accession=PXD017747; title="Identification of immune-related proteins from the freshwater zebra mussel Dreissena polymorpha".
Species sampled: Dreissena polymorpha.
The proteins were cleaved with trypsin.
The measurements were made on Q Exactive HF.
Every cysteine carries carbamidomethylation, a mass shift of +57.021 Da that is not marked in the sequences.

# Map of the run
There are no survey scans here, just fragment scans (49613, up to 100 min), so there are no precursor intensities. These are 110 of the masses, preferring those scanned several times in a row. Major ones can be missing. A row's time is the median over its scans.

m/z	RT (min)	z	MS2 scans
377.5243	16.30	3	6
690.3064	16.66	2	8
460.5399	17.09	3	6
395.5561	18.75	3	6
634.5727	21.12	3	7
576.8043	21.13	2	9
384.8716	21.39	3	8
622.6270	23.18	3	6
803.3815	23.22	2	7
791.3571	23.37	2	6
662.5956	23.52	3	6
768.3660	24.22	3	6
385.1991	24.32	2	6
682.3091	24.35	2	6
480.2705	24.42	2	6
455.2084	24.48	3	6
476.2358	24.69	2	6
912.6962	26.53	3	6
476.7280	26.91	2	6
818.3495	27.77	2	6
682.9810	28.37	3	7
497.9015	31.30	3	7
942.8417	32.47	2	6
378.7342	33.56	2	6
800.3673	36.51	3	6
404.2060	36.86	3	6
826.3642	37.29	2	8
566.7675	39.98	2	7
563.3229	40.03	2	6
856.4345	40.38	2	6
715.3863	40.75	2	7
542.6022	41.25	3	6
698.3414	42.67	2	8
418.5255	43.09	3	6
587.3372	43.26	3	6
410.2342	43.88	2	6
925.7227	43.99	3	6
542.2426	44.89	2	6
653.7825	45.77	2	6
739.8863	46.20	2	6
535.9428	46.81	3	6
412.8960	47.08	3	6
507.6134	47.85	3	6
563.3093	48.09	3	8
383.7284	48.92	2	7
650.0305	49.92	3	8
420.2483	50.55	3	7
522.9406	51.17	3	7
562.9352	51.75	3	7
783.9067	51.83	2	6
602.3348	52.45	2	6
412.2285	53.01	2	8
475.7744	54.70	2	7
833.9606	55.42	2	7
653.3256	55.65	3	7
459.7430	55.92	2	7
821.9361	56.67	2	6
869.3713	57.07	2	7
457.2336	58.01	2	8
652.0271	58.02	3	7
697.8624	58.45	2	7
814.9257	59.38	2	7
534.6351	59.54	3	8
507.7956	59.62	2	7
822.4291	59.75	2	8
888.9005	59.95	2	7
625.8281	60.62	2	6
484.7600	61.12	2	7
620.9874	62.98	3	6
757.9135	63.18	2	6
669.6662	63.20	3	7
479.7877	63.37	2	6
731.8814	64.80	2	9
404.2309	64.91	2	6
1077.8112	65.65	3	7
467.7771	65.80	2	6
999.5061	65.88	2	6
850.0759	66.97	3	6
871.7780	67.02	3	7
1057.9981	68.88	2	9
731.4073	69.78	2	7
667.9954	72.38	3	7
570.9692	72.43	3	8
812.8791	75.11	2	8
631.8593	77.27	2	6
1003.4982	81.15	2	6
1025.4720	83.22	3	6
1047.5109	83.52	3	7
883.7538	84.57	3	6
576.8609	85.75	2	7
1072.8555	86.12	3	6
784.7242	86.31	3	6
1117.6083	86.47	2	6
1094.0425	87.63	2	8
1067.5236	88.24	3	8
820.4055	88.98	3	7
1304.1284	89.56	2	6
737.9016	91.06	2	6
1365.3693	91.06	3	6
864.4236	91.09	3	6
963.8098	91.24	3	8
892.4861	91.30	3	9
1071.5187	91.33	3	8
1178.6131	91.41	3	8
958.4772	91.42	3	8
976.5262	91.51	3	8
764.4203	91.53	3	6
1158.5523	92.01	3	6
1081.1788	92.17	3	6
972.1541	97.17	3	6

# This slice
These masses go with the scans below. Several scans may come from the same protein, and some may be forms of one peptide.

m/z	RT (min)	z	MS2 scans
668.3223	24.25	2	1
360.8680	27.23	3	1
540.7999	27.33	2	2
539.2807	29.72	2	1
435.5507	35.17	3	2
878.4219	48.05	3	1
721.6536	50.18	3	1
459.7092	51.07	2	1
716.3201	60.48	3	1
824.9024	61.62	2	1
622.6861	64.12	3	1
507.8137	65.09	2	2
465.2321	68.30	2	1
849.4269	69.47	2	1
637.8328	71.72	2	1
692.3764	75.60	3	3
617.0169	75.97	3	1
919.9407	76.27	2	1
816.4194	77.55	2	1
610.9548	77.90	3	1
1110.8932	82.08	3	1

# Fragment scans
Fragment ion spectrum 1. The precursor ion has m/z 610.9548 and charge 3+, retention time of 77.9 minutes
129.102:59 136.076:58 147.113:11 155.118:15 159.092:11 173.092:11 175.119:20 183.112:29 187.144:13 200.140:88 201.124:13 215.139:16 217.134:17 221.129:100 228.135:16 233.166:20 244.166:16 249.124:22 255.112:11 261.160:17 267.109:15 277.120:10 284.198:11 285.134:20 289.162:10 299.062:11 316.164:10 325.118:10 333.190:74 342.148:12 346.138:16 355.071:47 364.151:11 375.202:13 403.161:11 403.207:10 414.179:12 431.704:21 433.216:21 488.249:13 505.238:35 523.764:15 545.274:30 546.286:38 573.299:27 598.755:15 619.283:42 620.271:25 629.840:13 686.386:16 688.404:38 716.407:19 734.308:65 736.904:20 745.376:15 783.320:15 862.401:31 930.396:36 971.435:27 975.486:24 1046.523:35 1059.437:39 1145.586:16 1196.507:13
Peptide: NLFLFHEFYDGDTGR (0.99)
Source protein: Mannosylglycerate hydrolase MGH1-like glycoside hydrolase domain-containing protein (DPMN_008827, A0A9D4MVV2)
Ion assignments: 175.119 (y1+) | 333.190 (y3+) | 505.238 (y5+) | 620.271 (y6+) | 783.320 (y7+) | 930.396 (y8+) | 1059.437 (y9+) | 1196.507 (y10+) | 598.755 (y10++) | 228.135 (b2+) | 375.202 (b3+) | 316.164 (y3-NH3+) | 200.140 (a2+) | 414.179 (internal FHE) | 136.076 (imm Y)

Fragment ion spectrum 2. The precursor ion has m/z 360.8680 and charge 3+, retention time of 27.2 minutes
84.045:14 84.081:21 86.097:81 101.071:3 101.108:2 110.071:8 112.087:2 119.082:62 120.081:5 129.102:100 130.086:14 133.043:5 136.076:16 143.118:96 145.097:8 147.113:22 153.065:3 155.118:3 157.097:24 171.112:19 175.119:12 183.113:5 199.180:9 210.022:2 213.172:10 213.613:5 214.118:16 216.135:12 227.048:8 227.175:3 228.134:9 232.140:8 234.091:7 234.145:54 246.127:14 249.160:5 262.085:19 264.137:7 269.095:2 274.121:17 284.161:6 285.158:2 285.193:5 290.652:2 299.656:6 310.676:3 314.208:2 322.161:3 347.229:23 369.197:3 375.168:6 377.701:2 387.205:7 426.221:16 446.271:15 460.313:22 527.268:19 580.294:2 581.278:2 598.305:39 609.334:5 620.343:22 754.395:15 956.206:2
Peptide: GLGVGVATGHGR (0.99)
Source protein: Uncharacterized protein (DPMN_149287, A0A9D4FBF2)
Ion assignments: 175.119 (y1+) | 232.140 (y2+) | 369.197 (y3+) | 426.221 (y4+) | 213.613 (y4++) | 527.268 (y5+) | 264.137 (y5++) | 598.305 (y6+) | 299.656 (y6++) | 754.395 (y8+) | 377.701 (y8++) | 285.158 (y9+++) | 171.112 (b2+) | 228.134 (b3+) | 580.294 (y6-H2O+) | 581.278 (y6-NH3+) | 290.652 (y6-H2O++) | 143.118 (a2+) | 214.118 (internal GVG) | 86.097 (imm L/I) | 110.071 (imm H) | 112.087 (imm R-NH3)

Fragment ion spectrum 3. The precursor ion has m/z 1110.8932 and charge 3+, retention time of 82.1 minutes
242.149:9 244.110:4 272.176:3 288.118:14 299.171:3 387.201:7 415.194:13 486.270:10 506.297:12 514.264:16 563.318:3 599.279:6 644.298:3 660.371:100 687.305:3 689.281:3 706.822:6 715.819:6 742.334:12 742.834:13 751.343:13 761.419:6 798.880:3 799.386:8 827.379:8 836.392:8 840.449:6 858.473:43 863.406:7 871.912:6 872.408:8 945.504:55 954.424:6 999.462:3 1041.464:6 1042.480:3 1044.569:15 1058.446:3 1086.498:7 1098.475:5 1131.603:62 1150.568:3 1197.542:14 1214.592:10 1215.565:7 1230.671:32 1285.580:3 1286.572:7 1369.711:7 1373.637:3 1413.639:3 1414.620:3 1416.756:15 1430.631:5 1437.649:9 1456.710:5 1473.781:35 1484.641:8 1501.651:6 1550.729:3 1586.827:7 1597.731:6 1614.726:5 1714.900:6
Peptide: unassigned

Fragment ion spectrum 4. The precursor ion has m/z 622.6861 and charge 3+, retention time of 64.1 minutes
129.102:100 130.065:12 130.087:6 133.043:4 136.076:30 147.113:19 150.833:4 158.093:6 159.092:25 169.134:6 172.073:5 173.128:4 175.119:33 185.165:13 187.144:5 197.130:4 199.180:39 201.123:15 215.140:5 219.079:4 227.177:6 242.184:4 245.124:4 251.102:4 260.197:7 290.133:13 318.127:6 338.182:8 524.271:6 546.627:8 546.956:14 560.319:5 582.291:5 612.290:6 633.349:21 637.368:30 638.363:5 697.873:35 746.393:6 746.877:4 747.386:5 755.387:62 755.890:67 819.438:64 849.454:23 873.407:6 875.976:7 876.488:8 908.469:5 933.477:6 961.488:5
Peptide: LLKDEFLRPDLVYSR as its M+2 isotope (0.99)
Source protein: Peroxidase (DPMN_105256, A0A9D4K317)
Ion assignments: 175.119 (y1+) | 637.368 (y5+) | 849.454 (y7+) | 633.349 (y10++) | 697.873 (y11++) | 755.387 (y12++) | 819.438 (y13++) | 546.627 (y13+++) | 875.976 (y14++) | 227.177 (b2+) | 158.093 (y1-NH3+) | 245.124 (y2-NH3+) | 746.393 (y12-H2O++) | 746.877 (y12-NH3++) | 169.134 (b3-H2O++) | 199.180 (a2+) | 242.184 (internal LK) | 251.102 (internal YS) | 136.076 (imm Y) | 546.956 (y13+++ 13C) | 755.890 (y12++ 13C)

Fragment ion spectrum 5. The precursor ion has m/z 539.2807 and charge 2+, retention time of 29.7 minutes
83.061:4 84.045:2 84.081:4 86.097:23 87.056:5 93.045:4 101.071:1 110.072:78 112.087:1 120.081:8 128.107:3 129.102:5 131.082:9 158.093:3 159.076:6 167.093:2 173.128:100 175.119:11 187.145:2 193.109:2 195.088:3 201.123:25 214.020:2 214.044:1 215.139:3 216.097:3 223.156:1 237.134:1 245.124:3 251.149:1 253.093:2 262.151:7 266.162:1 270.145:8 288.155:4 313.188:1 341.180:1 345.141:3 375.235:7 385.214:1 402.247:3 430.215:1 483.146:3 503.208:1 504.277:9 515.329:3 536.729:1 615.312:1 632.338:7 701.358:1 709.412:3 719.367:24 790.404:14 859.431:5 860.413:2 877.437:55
Peptide: SLSASQEISR (0.99)
Source protein: Fibrinogen C-terminal domain-containing protein (DPMN_157166, A0A9D4EEY0)
Ion assignments: 175.119 (y1+) | 262.151 (y2+) | 375.235 (y3+) | 504.277 (y4+) | 632.338 (y5+) | 719.367 (y6+) | 790.404 (y7+) | 877.437 (y8+) | 201.123 (b2+) | 288.155 (b3+) | 158.093 (y1-NH3+) | 245.124 (y2-NH3+) | 615.312 (y5-NH3+) | 701.358 (y6-H2O+) | 859.431 (y8-H2O+) | 860.413 (y8-NH3+) | 430.215 (y8-H2O++) | 270.145 (b3-H2O+) | 341.180 (b4-H2O+) | 173.128 (a2+) | 131.082 (internal SA-CO) | 159.076 (internal SA) | 216.097 (internal SQ) | 345.141 (internal SQE) | 84.045 (imm E-H2O) | 86.097 (imm L/I) | 101.071 (imm Q) | 112.087 (imm R-NH3)

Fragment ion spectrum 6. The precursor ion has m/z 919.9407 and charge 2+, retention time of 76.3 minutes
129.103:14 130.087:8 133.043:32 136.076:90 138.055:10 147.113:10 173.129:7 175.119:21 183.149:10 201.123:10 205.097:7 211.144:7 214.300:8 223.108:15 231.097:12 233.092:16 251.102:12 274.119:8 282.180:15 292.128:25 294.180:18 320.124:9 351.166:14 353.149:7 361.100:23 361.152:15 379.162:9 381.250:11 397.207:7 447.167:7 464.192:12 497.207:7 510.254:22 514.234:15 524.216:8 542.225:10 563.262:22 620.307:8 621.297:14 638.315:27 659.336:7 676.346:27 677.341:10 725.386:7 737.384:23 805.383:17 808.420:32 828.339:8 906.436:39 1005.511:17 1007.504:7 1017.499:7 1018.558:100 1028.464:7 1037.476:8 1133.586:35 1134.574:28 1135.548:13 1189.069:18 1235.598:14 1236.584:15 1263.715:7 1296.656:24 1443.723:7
Peptide: no peptide assigned
Several fragments fit a peptide of similar m/z: MSCPSCPDRDISIAEMTELVCER [z=3] - 175.119 (y1+) | 464.192 (y3+) | 563.262 (y4+) | 676.346 (y5+) | 805.383 (y6+) | 906.436 (y7+) | 1037.476 (y8+)

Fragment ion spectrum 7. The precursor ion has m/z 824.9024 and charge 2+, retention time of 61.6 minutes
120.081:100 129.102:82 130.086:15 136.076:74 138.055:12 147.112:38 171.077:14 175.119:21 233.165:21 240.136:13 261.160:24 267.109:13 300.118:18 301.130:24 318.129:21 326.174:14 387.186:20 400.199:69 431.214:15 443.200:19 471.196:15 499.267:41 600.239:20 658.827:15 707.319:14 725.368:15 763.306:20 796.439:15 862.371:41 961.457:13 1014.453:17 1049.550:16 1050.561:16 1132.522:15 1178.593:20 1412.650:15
Peptide: DAFHEYVVNGLQEK (0.99)
Source protein: Mannosylglycerate hydrolase MGH1-like glycoside hydrolase domain-containing protein (DPMN_008827, A0A9D4MVV2)
Ion assignments: 147.112 (y1+) | 1049.550 (y9+) | 1178.593 (y10+) | 471.196 (b4+) | 600.239 (b5+) | 763.306 (b6+) | 862.371 (b7+) | 961.457 (b8+) | 1132.522 (b10+) | 129.102 (y1-H2O+) | 130.086 (y1-NH3+) | 387.186 (y3-NH3+) | 443.200 (a4+) | 267.109 (internal HE) | 120.081 (imm F) | 136.076 (imm Y) | 1050.561 (y9+ 13C)

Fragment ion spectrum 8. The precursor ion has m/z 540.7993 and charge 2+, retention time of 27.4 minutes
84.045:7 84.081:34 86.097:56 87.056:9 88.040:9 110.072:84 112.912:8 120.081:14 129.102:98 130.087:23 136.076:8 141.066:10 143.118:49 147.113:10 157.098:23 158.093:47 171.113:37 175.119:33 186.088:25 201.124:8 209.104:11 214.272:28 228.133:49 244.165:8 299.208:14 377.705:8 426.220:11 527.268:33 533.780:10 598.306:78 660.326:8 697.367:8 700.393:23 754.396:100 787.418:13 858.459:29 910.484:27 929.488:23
The same neutral mass as scan 2, at another charge and at about the same time. Shared peaks include that scan's b2+, b3+, y1+, y4+, y5+, y6+, y8+ and y8++.
Peptide: GLGVGVATGHGR (0.99)
Source protein: Uncharacterized protein (DPMN_149287, A0A9D4FBF2)
Ion assignments: 175.119 (y1+) | 426.220 (y4+) | 527.268 (y5+) | 598.306 (y6+) | 697.367 (y7+) | 754.396 (y8+) | 377.705 (y8++) | 910.484 (y10+) | 171.113 (b2+) | 228.133 (b3+) | 158.093 (y1-NH3+) | 143.118 (a2+) | 129.102 (internal GV-CO) | 157.098 (internal GV) | 86.097 (imm L/I) | 110.072 (imm H)

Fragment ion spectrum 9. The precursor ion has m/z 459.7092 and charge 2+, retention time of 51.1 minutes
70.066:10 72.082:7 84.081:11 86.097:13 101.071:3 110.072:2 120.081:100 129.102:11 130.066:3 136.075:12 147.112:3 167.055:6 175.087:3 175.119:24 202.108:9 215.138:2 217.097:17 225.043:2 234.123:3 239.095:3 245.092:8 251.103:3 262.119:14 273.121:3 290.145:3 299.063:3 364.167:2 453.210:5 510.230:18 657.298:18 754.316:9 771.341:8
Peptide: FNFGYDR (0.99)
Source protein: Galectin (DPMN_130741, A0A9D4H550)
Ion assignments: 175.119 (y1+) | 290.145 (y2+) | 453.210 (y3+) | 510.230 (y4+) | 657.298 (y5+) | 771.341 (y6+) | 262.119 (b2+) | 273.121 (y2-NH3+) | 754.316 (y6-NH3+) | 245.092 (b2-NH3+) | 234.123 (a2+) | 120.081 (imm F) | 136.075 (imm Y)

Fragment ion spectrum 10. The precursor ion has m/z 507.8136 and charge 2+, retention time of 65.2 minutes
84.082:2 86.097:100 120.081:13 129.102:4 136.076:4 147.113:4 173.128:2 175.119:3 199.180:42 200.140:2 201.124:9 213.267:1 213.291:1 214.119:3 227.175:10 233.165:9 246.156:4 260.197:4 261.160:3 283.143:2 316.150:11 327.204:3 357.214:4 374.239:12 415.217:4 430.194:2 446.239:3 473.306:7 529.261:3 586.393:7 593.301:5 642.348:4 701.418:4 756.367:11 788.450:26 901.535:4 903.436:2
Peptide: ILSDIVNLK (0.85) or IISDIVNLK (0.15)
The I/L forms fit the peaks equally well.
Source protein: Fibrinogen C-terminal domain-containing protein (DPMN_157166, A0A9D4EEY0)
Ion assignments for the leading candidate: 147.113 (y1+) | 260.197 (y2+) | 374.239 (y3+) | 473.306 (y4+) | 586.393 (y5+) | 701.418 (y6+) | 788.450 (y7+) | 901.535 (y8+) | 227.175 (b2+) | 129.102 (y1-H2O+) | 357.214 (y3-NH3+) | 199.180 (a2+) | 173.128 (internal LS-CO) | 201.124 (internal LS) | 214.119 (internal VN) | 316.150 (internal LSD) | 327.204 (internal IVN) | 415.217 (internal SDIV) | 84.082 (imm K-NH3) | 86.097 (imm L/I)
Probable second peptide in the scan: LFYFAEAR [z=2] - 175.119 (y1+) | 246.156 (y2+) | 261.160 (b2+) | 446.239 (y4+) | 593.301 (y5+) | 756.367 (y6+) | 903.436 (y7+)

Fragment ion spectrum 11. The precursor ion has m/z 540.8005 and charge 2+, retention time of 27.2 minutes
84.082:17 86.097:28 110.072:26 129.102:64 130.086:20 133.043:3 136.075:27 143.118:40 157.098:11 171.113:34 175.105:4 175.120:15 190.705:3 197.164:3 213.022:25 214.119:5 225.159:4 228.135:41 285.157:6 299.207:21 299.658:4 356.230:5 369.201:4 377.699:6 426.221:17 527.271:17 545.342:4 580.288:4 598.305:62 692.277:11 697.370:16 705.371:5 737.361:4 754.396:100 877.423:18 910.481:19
Same precursor as scan 8 and at about the same time. The peaks in common include scan 8's y1+, y4+, y5+, y6+, y7+, y8+, y8++ and y10+.
Peptide: GLGVGVATGHGR (0.99)
Source protein: Uncharacterized protein (DPMN_149287, A0A9D4FBF2)
Ion assignments: 175.120 (y1+) | 369.201 (y3+) | 426.221 (y4+) | 527.271 (y5+) | 598.305 (y6+) | 299.658 (y6++) | 697.370 (y7+) | 754.396 (y8+) | 377.699 (y8++) | 910.481 (y10+) | 171.113 (b2+) | 228.135 (b3+) | 580.288 (y6-H2O+) | 737.361 (y8-NH3+) | 143.118 (a2+) | 129.102 (internal GV-CO) | 157.098 (internal GV) | 214.119 (internal GVG) | 86.097 (imm L/I) | 110.072 (imm H)

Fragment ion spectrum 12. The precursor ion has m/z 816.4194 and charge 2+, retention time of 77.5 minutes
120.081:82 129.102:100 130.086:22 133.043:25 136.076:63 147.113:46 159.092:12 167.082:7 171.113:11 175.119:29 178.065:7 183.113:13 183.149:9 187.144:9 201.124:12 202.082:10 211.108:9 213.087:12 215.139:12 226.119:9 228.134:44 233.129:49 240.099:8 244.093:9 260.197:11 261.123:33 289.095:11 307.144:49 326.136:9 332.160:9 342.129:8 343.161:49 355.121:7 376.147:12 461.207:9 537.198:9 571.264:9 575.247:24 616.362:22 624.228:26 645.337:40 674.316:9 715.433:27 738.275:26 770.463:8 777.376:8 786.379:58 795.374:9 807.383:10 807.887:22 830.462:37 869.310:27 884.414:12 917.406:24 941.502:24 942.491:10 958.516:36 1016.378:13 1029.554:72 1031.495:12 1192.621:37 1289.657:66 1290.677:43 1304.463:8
Peptide: INDPYAQDVQDLLK (0.99)
Source protein: Laminin subunit beta-1 (DPMN_004230, A0A9D4RVI1)
Ion assignments: 147.113 (y1+) | 260.197 (y2+) | 616.362 (y5+) | 715.433 (y6+) | 830.462 (y7+) | 958.516 (y8+) | 1029.554 (y9+) | 1192.621 (y10+) | 1289.657 (y11+) | 645.337 (y11++) | 228.134 (b2+) | 343.161 (b3+) | 674.316 (b6+) | 917.406 (b8+) | 129.102 (y1-H2O+) | 130.086 (y1-NH3+) | 941.502 (y8-NH3+) | 211.108 (b2-NH3+) | 326.136 (b3-NH3+) | 213.087 (internal DP) | 233.129 (internal PY-CO) | 244.093 (internal QD) | 261.123 (internal PY) | 332.160 (internal PYA) | 575.247 (internal PYAQD) | 136.076 (imm Y)
Probable second peptide in the scan: VKNSNPEDFLCQFMNSDDCK [z=3] - 307.144 (y2+) | 537.198 (y4+) | 624.228 (y5+) | 738.275 (y6+) | 869.310 (y7+) | 884.414 (b8+) | 1016.378 (y8+) | 1304.463 (y10+)

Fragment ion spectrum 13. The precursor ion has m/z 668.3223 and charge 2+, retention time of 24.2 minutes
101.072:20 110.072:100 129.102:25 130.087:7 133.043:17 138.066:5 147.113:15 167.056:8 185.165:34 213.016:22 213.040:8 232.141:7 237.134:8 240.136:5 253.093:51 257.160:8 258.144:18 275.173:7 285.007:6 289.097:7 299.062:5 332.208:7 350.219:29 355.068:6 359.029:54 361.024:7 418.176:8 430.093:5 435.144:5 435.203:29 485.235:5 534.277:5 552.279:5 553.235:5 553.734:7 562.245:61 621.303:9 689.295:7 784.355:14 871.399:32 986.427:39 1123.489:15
Peptide: LVHDSYSVCQK (0.99)
Source protein: Fibrinogen C-terminal domain-containing protein (DPMN_157166, A0A9D4EEY0)
Ion assignments: 147.113 (y1+) | 275.173 (y2+) | 435.203 (y3+) | 534.277 (y4+) | 621.303 (y5+) | 871.399 (y7+) | 986.427 (y8+) | 1123.489 (y9+) | 562.245 (y9++) | 350.219 (b3+) | 552.279 (b5+) | 129.102 (y1-H2O+) | 130.087 (y1-NH3+) | 257.160 (y2-H2O+) | 258.144 (y2-NH3+) | 418.176 (y3-NH3+) | 553.235 (y9-H2O++) | 553.734 (y9-NH3++) | 332.208 (b3-H2O+) | 185.165 (a2+) | 237.134 (internal VH) | 253.093 (internal HD) | 289.097 (internal CQ) | 101.072 (imm Q) | 110.072 (imm H) | 133.043 (imm C(cam))

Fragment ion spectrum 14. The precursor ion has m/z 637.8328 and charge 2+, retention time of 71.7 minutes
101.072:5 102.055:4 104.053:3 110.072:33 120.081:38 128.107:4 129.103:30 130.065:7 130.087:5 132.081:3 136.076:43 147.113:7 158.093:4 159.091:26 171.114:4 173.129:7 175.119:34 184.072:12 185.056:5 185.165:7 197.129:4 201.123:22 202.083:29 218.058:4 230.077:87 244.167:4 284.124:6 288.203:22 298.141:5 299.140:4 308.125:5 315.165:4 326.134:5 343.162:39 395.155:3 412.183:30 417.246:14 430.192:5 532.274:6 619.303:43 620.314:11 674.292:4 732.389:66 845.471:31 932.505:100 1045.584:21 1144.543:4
Peptide: NDISILSDELR (0.99)
Source protein: Fibrinogen C-terminal domain-containing protein (DPMN_157166, A0A9D4EEY0)
Ion assignments: 175.119 (y1+) | 288.203 (y2+) | 417.246 (y3+) | 532.274 (y4+) | 619.303 (y5+) | 732.389 (y6+) | 845.471 (y7+) | 932.505 (y8+) | 1045.584 (y9+) | 230.077 (b2+) | 343.162 (b3+) | 430.192 (b4+) | 158.093 (y1-NH3+) | 326.134 (b3-NH3+) | 412.183 (b4-H2O+) | 202.083 (a2+) | 315.165 (a3+) | 173.129 (internal IS-CO) | 201.123 (internal IS) | 102.055 (imm E)

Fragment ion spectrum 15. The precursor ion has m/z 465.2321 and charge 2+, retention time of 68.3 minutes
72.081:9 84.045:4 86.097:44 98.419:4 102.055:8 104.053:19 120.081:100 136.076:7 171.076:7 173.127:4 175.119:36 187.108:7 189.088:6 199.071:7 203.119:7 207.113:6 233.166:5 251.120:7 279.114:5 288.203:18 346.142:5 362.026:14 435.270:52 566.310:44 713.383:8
Peptide: ESFMFIR (0.99)
Source protein: Winged helix-turn-helix domain-containing protein (DPMN_075896, A0A9D3YKH3)
Ion assignments: 175.119 (y1+) | 288.203 (y2+) | 435.270 (y3+) | 566.310 (y4+) | 713.383 (y5+) | 199.071 (b2-H2O+) | 346.142 (b3-H2O+) | 102.055 (a1+) | 189.088 (a2+) | 251.120 (internal FM-CO) | 279.114 (internal FM) | 84.045 (imm E-H2O) | 86.097 (imm L/I) | 104.053 (imm M) | 120.081 (imm F)

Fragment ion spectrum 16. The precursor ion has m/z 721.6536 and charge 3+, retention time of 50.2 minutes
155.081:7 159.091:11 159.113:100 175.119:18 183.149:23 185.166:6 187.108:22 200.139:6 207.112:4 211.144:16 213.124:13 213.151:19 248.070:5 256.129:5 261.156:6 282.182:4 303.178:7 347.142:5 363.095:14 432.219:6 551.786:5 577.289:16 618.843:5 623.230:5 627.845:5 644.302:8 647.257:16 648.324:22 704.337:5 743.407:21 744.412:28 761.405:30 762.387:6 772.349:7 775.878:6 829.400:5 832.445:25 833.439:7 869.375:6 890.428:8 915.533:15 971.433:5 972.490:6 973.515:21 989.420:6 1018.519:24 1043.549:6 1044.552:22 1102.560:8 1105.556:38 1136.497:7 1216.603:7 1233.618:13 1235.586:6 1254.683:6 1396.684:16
Peptide: SVCSDAM[+15.9949]YQSWALANCRK (0.99)
Source protein: Uncharacterized protein (DPMN_176533, A0A9D4EAB5)
Ion assignments: 577.289 (y4+) | 648.324 (y5+) | 761.405 (y6+) | 832.445 (y7+) | 1018.519 (y8+) | 1105.556 (y9+) | 1233.618 (y10+) | 1396.684 (y11+) | 772.349 (y12++) | 187.108 (b2+) | 347.142 (b3+) | 1216.603 (y10-NH3+) | 159.113 (a2+) | 248.070 (internal CS) | 363.095 (internal CSD) | 159.091 (imm W)

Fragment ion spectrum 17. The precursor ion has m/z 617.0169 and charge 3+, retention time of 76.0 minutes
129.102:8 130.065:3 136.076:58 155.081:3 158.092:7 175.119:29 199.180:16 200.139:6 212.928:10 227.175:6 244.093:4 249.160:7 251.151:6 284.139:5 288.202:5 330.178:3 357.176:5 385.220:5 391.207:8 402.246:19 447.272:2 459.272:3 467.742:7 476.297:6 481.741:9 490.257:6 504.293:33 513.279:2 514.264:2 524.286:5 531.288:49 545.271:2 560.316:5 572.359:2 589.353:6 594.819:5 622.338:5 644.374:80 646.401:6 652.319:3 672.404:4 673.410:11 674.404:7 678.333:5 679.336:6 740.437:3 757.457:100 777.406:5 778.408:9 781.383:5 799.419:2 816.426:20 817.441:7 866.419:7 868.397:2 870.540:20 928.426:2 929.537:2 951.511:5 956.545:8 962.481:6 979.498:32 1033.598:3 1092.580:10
Peptide: GPVHLPTNYLLIENLR (0.99)
Source protein: Mannosylglycerate hydrolase MGH1-like glycoside hydrolase domain-containing protein (DPMN_008827, A0A9D4MVV2)
Ion assignments: 175.119 (y1+) | 288.202 (y2+) | 402.246 (y3+) | 531.288 (y4+) | 644.374 (y5+) | 757.457 (y6+) | 870.540 (y7+) | 1033.598 (y8+) | 155.081 (b2+) | 391.207 (b4+) | 504.293 (b5+) | 816.426 (b8+) | 979.498 (b9+) | 490.257 (b9++) | 1092.580 (b10+) | 158.092 (y1-NH3+) | 385.220 (y3-NH3+) | 513.279 (y4-H2O+) | 514.264 (y4-NH3+) | 740.437 (y6-NH3+) | 799.419 (b8-NH3+) | 962.481 (b9-NH3+) | 481.741 (b9-NH3++) | 594.819 (b11-NH3++) | 476.297 (a5+) | 951.511 (a9+) | 199.180 (internal LL-CO) | 227.175 (internal LL) | 244.093 (internal EN) | 251.151 (internal HL) | 357.176 (internal IEN) | 447.272 (internal PVHL) | 136.076 (imm Y)

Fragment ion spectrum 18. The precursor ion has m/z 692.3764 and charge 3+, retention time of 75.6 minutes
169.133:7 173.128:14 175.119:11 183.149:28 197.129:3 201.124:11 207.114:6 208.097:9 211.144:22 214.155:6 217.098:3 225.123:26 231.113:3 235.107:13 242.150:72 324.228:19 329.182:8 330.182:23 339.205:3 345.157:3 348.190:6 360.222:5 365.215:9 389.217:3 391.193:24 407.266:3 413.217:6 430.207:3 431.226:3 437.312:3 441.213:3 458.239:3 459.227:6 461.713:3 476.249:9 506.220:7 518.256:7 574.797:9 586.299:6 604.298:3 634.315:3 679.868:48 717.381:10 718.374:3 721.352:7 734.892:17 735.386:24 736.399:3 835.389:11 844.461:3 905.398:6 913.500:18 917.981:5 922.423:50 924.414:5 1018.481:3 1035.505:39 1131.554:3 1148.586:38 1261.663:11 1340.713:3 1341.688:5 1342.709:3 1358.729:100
Peptide: no reliable match

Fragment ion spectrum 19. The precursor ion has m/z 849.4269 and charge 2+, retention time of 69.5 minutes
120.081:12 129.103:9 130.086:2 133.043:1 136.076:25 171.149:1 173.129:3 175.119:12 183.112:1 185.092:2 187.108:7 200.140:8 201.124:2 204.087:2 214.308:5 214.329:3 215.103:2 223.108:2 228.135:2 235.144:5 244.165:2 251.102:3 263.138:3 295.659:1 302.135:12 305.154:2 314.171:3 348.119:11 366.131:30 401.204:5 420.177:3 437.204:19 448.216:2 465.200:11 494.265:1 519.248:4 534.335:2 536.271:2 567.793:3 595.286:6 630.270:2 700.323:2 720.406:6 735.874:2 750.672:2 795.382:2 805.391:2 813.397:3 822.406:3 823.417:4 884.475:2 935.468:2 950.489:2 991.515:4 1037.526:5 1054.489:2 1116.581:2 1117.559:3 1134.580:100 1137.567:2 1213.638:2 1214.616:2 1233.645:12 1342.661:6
Peptide: YSDVVPSTEGEVIFR (0.99)
Source protein: Laminin subunit beta-1 (DPMN_004230, A0A9D4RVI1)
Ion assignments: 175.119 (y1+) | 534.335 (y4+) | 720.406 (y6+) | 950.489 (y8+) | 1037.526 (y9+) | 1134.580 (y10+) | 567.793 (y10++) | 1233.645 (y11+) | 251.102 (b2+) | 366.131 (b3+) | 465.200 (b4+) | 1117.559 (y10-NH3+) | 348.119 (b3-H2O+) | 223.108 (a2+) | 437.204 (a4+) | 185.092 (internal PS) | 187.108 (internal DV-CO) | 215.103 (internal DV) | 302.135 (internal SDV) | 314.171 (internal DVV) | 401.204 (internal SDVV) | 120.081 (imm F) | 136.076 (imm Y)

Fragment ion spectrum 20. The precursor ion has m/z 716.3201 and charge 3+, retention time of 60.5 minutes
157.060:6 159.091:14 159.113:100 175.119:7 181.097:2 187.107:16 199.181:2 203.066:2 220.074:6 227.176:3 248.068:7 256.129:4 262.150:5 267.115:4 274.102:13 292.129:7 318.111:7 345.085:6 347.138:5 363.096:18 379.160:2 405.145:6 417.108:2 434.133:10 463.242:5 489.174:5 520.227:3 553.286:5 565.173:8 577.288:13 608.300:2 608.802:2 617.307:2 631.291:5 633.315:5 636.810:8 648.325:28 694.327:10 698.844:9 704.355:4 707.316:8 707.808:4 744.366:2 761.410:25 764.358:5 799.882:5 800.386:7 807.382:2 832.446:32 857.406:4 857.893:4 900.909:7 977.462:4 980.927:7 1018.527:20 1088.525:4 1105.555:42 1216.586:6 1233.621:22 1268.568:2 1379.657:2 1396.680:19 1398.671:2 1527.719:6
Compared with scan 16, the neutral mass is about 16.00 Da lighter. Shared peaks include scan 16's y4+, y5+, y6+, y7+, y8+, y9+, y10+ and y11+. Moved by the same mass, divided by the ion's charge: scan 16's y12++ to 764.358.
Peptide: SVCSDAMYQSWALANCRK (0.99)
Source protein: Uncharacterized protein (DPMN_176533, A0A9D4EAB5)
Ion assignments: 463.242 (y3+) | 577.288 (y4+) | 648.325 (y5+) | 761.410 (y6+) | 832.446 (y7+) | 1018.527 (y8+) | 1105.555 (y9+) | 553.286 (y9++) | 1233.621 (y10+) | 617.307 (y10++) | 1396.680 (y11+) | 698.844 (y11++) | 1527.719 (y12+) | 764.358 (y12++) | 799.882 (y13++) | 857.406 (y14++) | 900.909 (y15++) | 980.927 (y16++) | 187.107 (b2+) | 347.138 (b3+) | 631.291 (y5-NH3+) | 1088.525 (y9-NH3+) | 1216.586 (y10-NH3+) | 608.300 (y10-H2O++) | 608.802 (y10-NH3++) | 1379.657 (y11-NH3+) | 159.113 (a2+) | 203.066 (internal SD) | 220.074 (internal CS-CO) | 248.068 (internal CS) | 274.102 (internal SDA) | 292.129 (internal YQ) | 318.111 (internal DAM) | 345.085 (internal CSD-H2O) | 363.096 (internal CSD) | 379.160 (internal YQS) | 405.145 (internal SDAM) | 434.133 (internal CSDA) | 159.091 (imm W) | 800.386 (y13++ 13C)

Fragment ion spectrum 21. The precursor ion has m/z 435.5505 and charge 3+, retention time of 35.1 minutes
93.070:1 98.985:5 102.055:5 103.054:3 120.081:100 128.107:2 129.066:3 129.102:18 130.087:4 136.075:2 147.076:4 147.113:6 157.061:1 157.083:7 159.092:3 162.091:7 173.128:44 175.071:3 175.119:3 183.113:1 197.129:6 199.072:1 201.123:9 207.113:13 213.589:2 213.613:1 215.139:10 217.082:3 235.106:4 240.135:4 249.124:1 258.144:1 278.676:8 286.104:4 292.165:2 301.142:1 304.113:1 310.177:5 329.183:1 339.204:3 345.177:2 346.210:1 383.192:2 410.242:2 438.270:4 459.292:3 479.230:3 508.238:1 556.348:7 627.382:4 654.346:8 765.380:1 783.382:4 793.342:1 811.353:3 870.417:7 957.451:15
Peptide: FSISSESEKYK (0.99)
Source protein: Fibrinogen C-terminal domain-containing protein (DPMN_157166, A0A9D4EEY0)
Ion assignments: 147.113 (y1+) | 310.177 (y2+) | 438.270 (y3+) | 654.346 (y5+) | 783.382 (y6+) | 870.417 (y7+) | 957.451 (y8+) | 479.230 (y8++) | 235.106 (b2+) | 129.102 (y1-H2O+) | 130.087 (y1-NH3+) | 292.165 (y2-H2O+) | 147.076 (y2-NH3++) | 765.380 (y6-H2O+) | 383.192 (y6-H2O++) | 207.113 (a2+) | 157.061 (internal SS-H2O) | 173.128 (internal SI-CO) | 175.071 (internal SS) | 183.113 (internal SI-H2O) | 199.072 (internal SE-H2O) | 201.123 (internal SI) | 217.082 (internal SE) | 240.135 (internal EK-H2O) | 258.144 (internal EK) | 286.104 (internal SSE-H2O) | 304.113 (internal SSE) | 345.177 (internal SEK) | 508.238 (internal SEKY) | 102.055 (imm E) | 120.081 (imm F) | 136.075 (imm Y)

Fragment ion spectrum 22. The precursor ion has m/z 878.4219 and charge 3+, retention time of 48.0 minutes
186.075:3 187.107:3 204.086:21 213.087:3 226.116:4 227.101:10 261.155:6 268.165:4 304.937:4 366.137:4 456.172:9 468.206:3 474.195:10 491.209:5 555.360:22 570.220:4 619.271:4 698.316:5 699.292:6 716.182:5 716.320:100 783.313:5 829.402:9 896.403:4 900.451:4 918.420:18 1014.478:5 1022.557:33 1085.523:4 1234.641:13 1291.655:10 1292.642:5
Peptide: VSVIRPGPTDPDGPCANAIPQDDNK (0.99)
Source protein: Laminin subunit beta-1 (DPMN_004230, A0A9D4RVI1)
Ion assignments: 261.155 (y2+) | 491.209 (y4+) | 619.271 (y5+) | 716.320 (y6+) | 829.402 (y7+) | 900.451 (y8+) | 1014.478 (y9+) | 1085.523 (y10+) | 187.107 (b2+) | 555.360 (b5+) | 1022.557 (b10+) | 1234.641 (b12+) | 1291.655 (b13+) | 698.316 (y6-H2O+) | 699.292 (y6-NH3+) | 268.165 (b3-H2O+) | 213.087 (internal DP) | 226.116 (internal PQ) | 456.172 (internal PQDD) | 468.206 (internal PGPTD)

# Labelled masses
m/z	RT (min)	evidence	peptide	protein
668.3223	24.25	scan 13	LVHDSYSVCQK	Fibrinogen C-terminal domain-containing protein (A0A9D4EEY0)
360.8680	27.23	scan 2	GLGVGVATGHGR	Uncharacterized protein (A0A9D4FBF2)
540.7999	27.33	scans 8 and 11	GLGVGVATGHGR	Uncharacterized protein (A0A9D4FBF2)
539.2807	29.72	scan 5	SLSASQEISR	Fibrinogen C-terminal domain-containing protein (A0A9D4EEY0)
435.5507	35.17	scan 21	FSISSESEKYK	Fibrinogen C-terminal domain-containing protein (A0A9D4EEY0)
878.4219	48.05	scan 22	VSVIRPGPTDPDGPCANAIPQDDNK	Laminin subunit beta-1 (A0A9D4RVI1)
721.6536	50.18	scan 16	SVCSDAM[+15.9949]YQSWALANCRK	Uncharacterized protein (A0A9D4EAB5)
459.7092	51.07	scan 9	FNFGYDR	Galectin (A0A9D4H550)
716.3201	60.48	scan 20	SVCSDAMYQSWALANCRK	Uncharacterized protein (A0A9D4EAB5)
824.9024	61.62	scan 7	DAFHEYVVNGLQEK	Mannosylglycerate hydrolase MGH1-like glycoside hydrolase domain-containing protein (A0A9D4MVV2)
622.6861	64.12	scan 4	LLKDEFLRPDLVYSR as its M+2 isotope	Peroxidase (A0A9D4K317)
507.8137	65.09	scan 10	ILSDIVNLK	Fibrinogen C-terminal domain-containing protein (A0A9D4EEY0)
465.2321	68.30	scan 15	ESFMFIR	Winged helix-turn-helix domain-containing protein (A0A9D3YKH3)
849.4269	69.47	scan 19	YSDVVPSTEGEVIFR	Laminin subunit beta-1 (A0A9D4RVI1)
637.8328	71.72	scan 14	NDISILSDELR	Fibrinogen C-terminal domain-containing protein (A0A9D4EEY0)
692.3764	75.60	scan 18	no label	-
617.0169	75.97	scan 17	GPVHLPTNYLLIENLR	Mannosylglycerate hydrolase MGH1-like glycoside hydrolase domain-containing protein (A0A9D4MVV2)
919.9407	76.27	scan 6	no label	-
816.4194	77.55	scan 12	INDPYAQDVQDLLK	Laminin subunit beta-1 (A0A9D4RVI1)
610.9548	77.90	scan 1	NLFLFHEFYDGDTGR	Mannosylglycerate hydrolase MGH1-like glycoside hydrolase domain-containing protein (A0A9D4MVV2)
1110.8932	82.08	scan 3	no label	-

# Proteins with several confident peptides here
- Scans 1, 7 and 17: 3 peptides of Mannosylglycerate hydrolase MGH1-like glycoside hydrolase domain-containing protein (DPMN_008827, A0A9D4MVV2). These scans cover residues 326-339, 810-825 and 890-904 of its 929 residues.
- Scans 5, 10, 13, 14 and 21: 5 peptides of Fibrinogen C-terminal domain-containing protein (DPMN_157166, A0A9D4EEY0). These scans cover residues 56-66, 193-203, 227-245 and 369-379 of its 471 residues.
- Scans 12, 19 and 22: 3 peptides of Laminin subunit beta-1 (DPMN_004230, A0A9D4RVI1). These scans cover residues 227-241, 249-262 and 659-683 of its 1797 residues.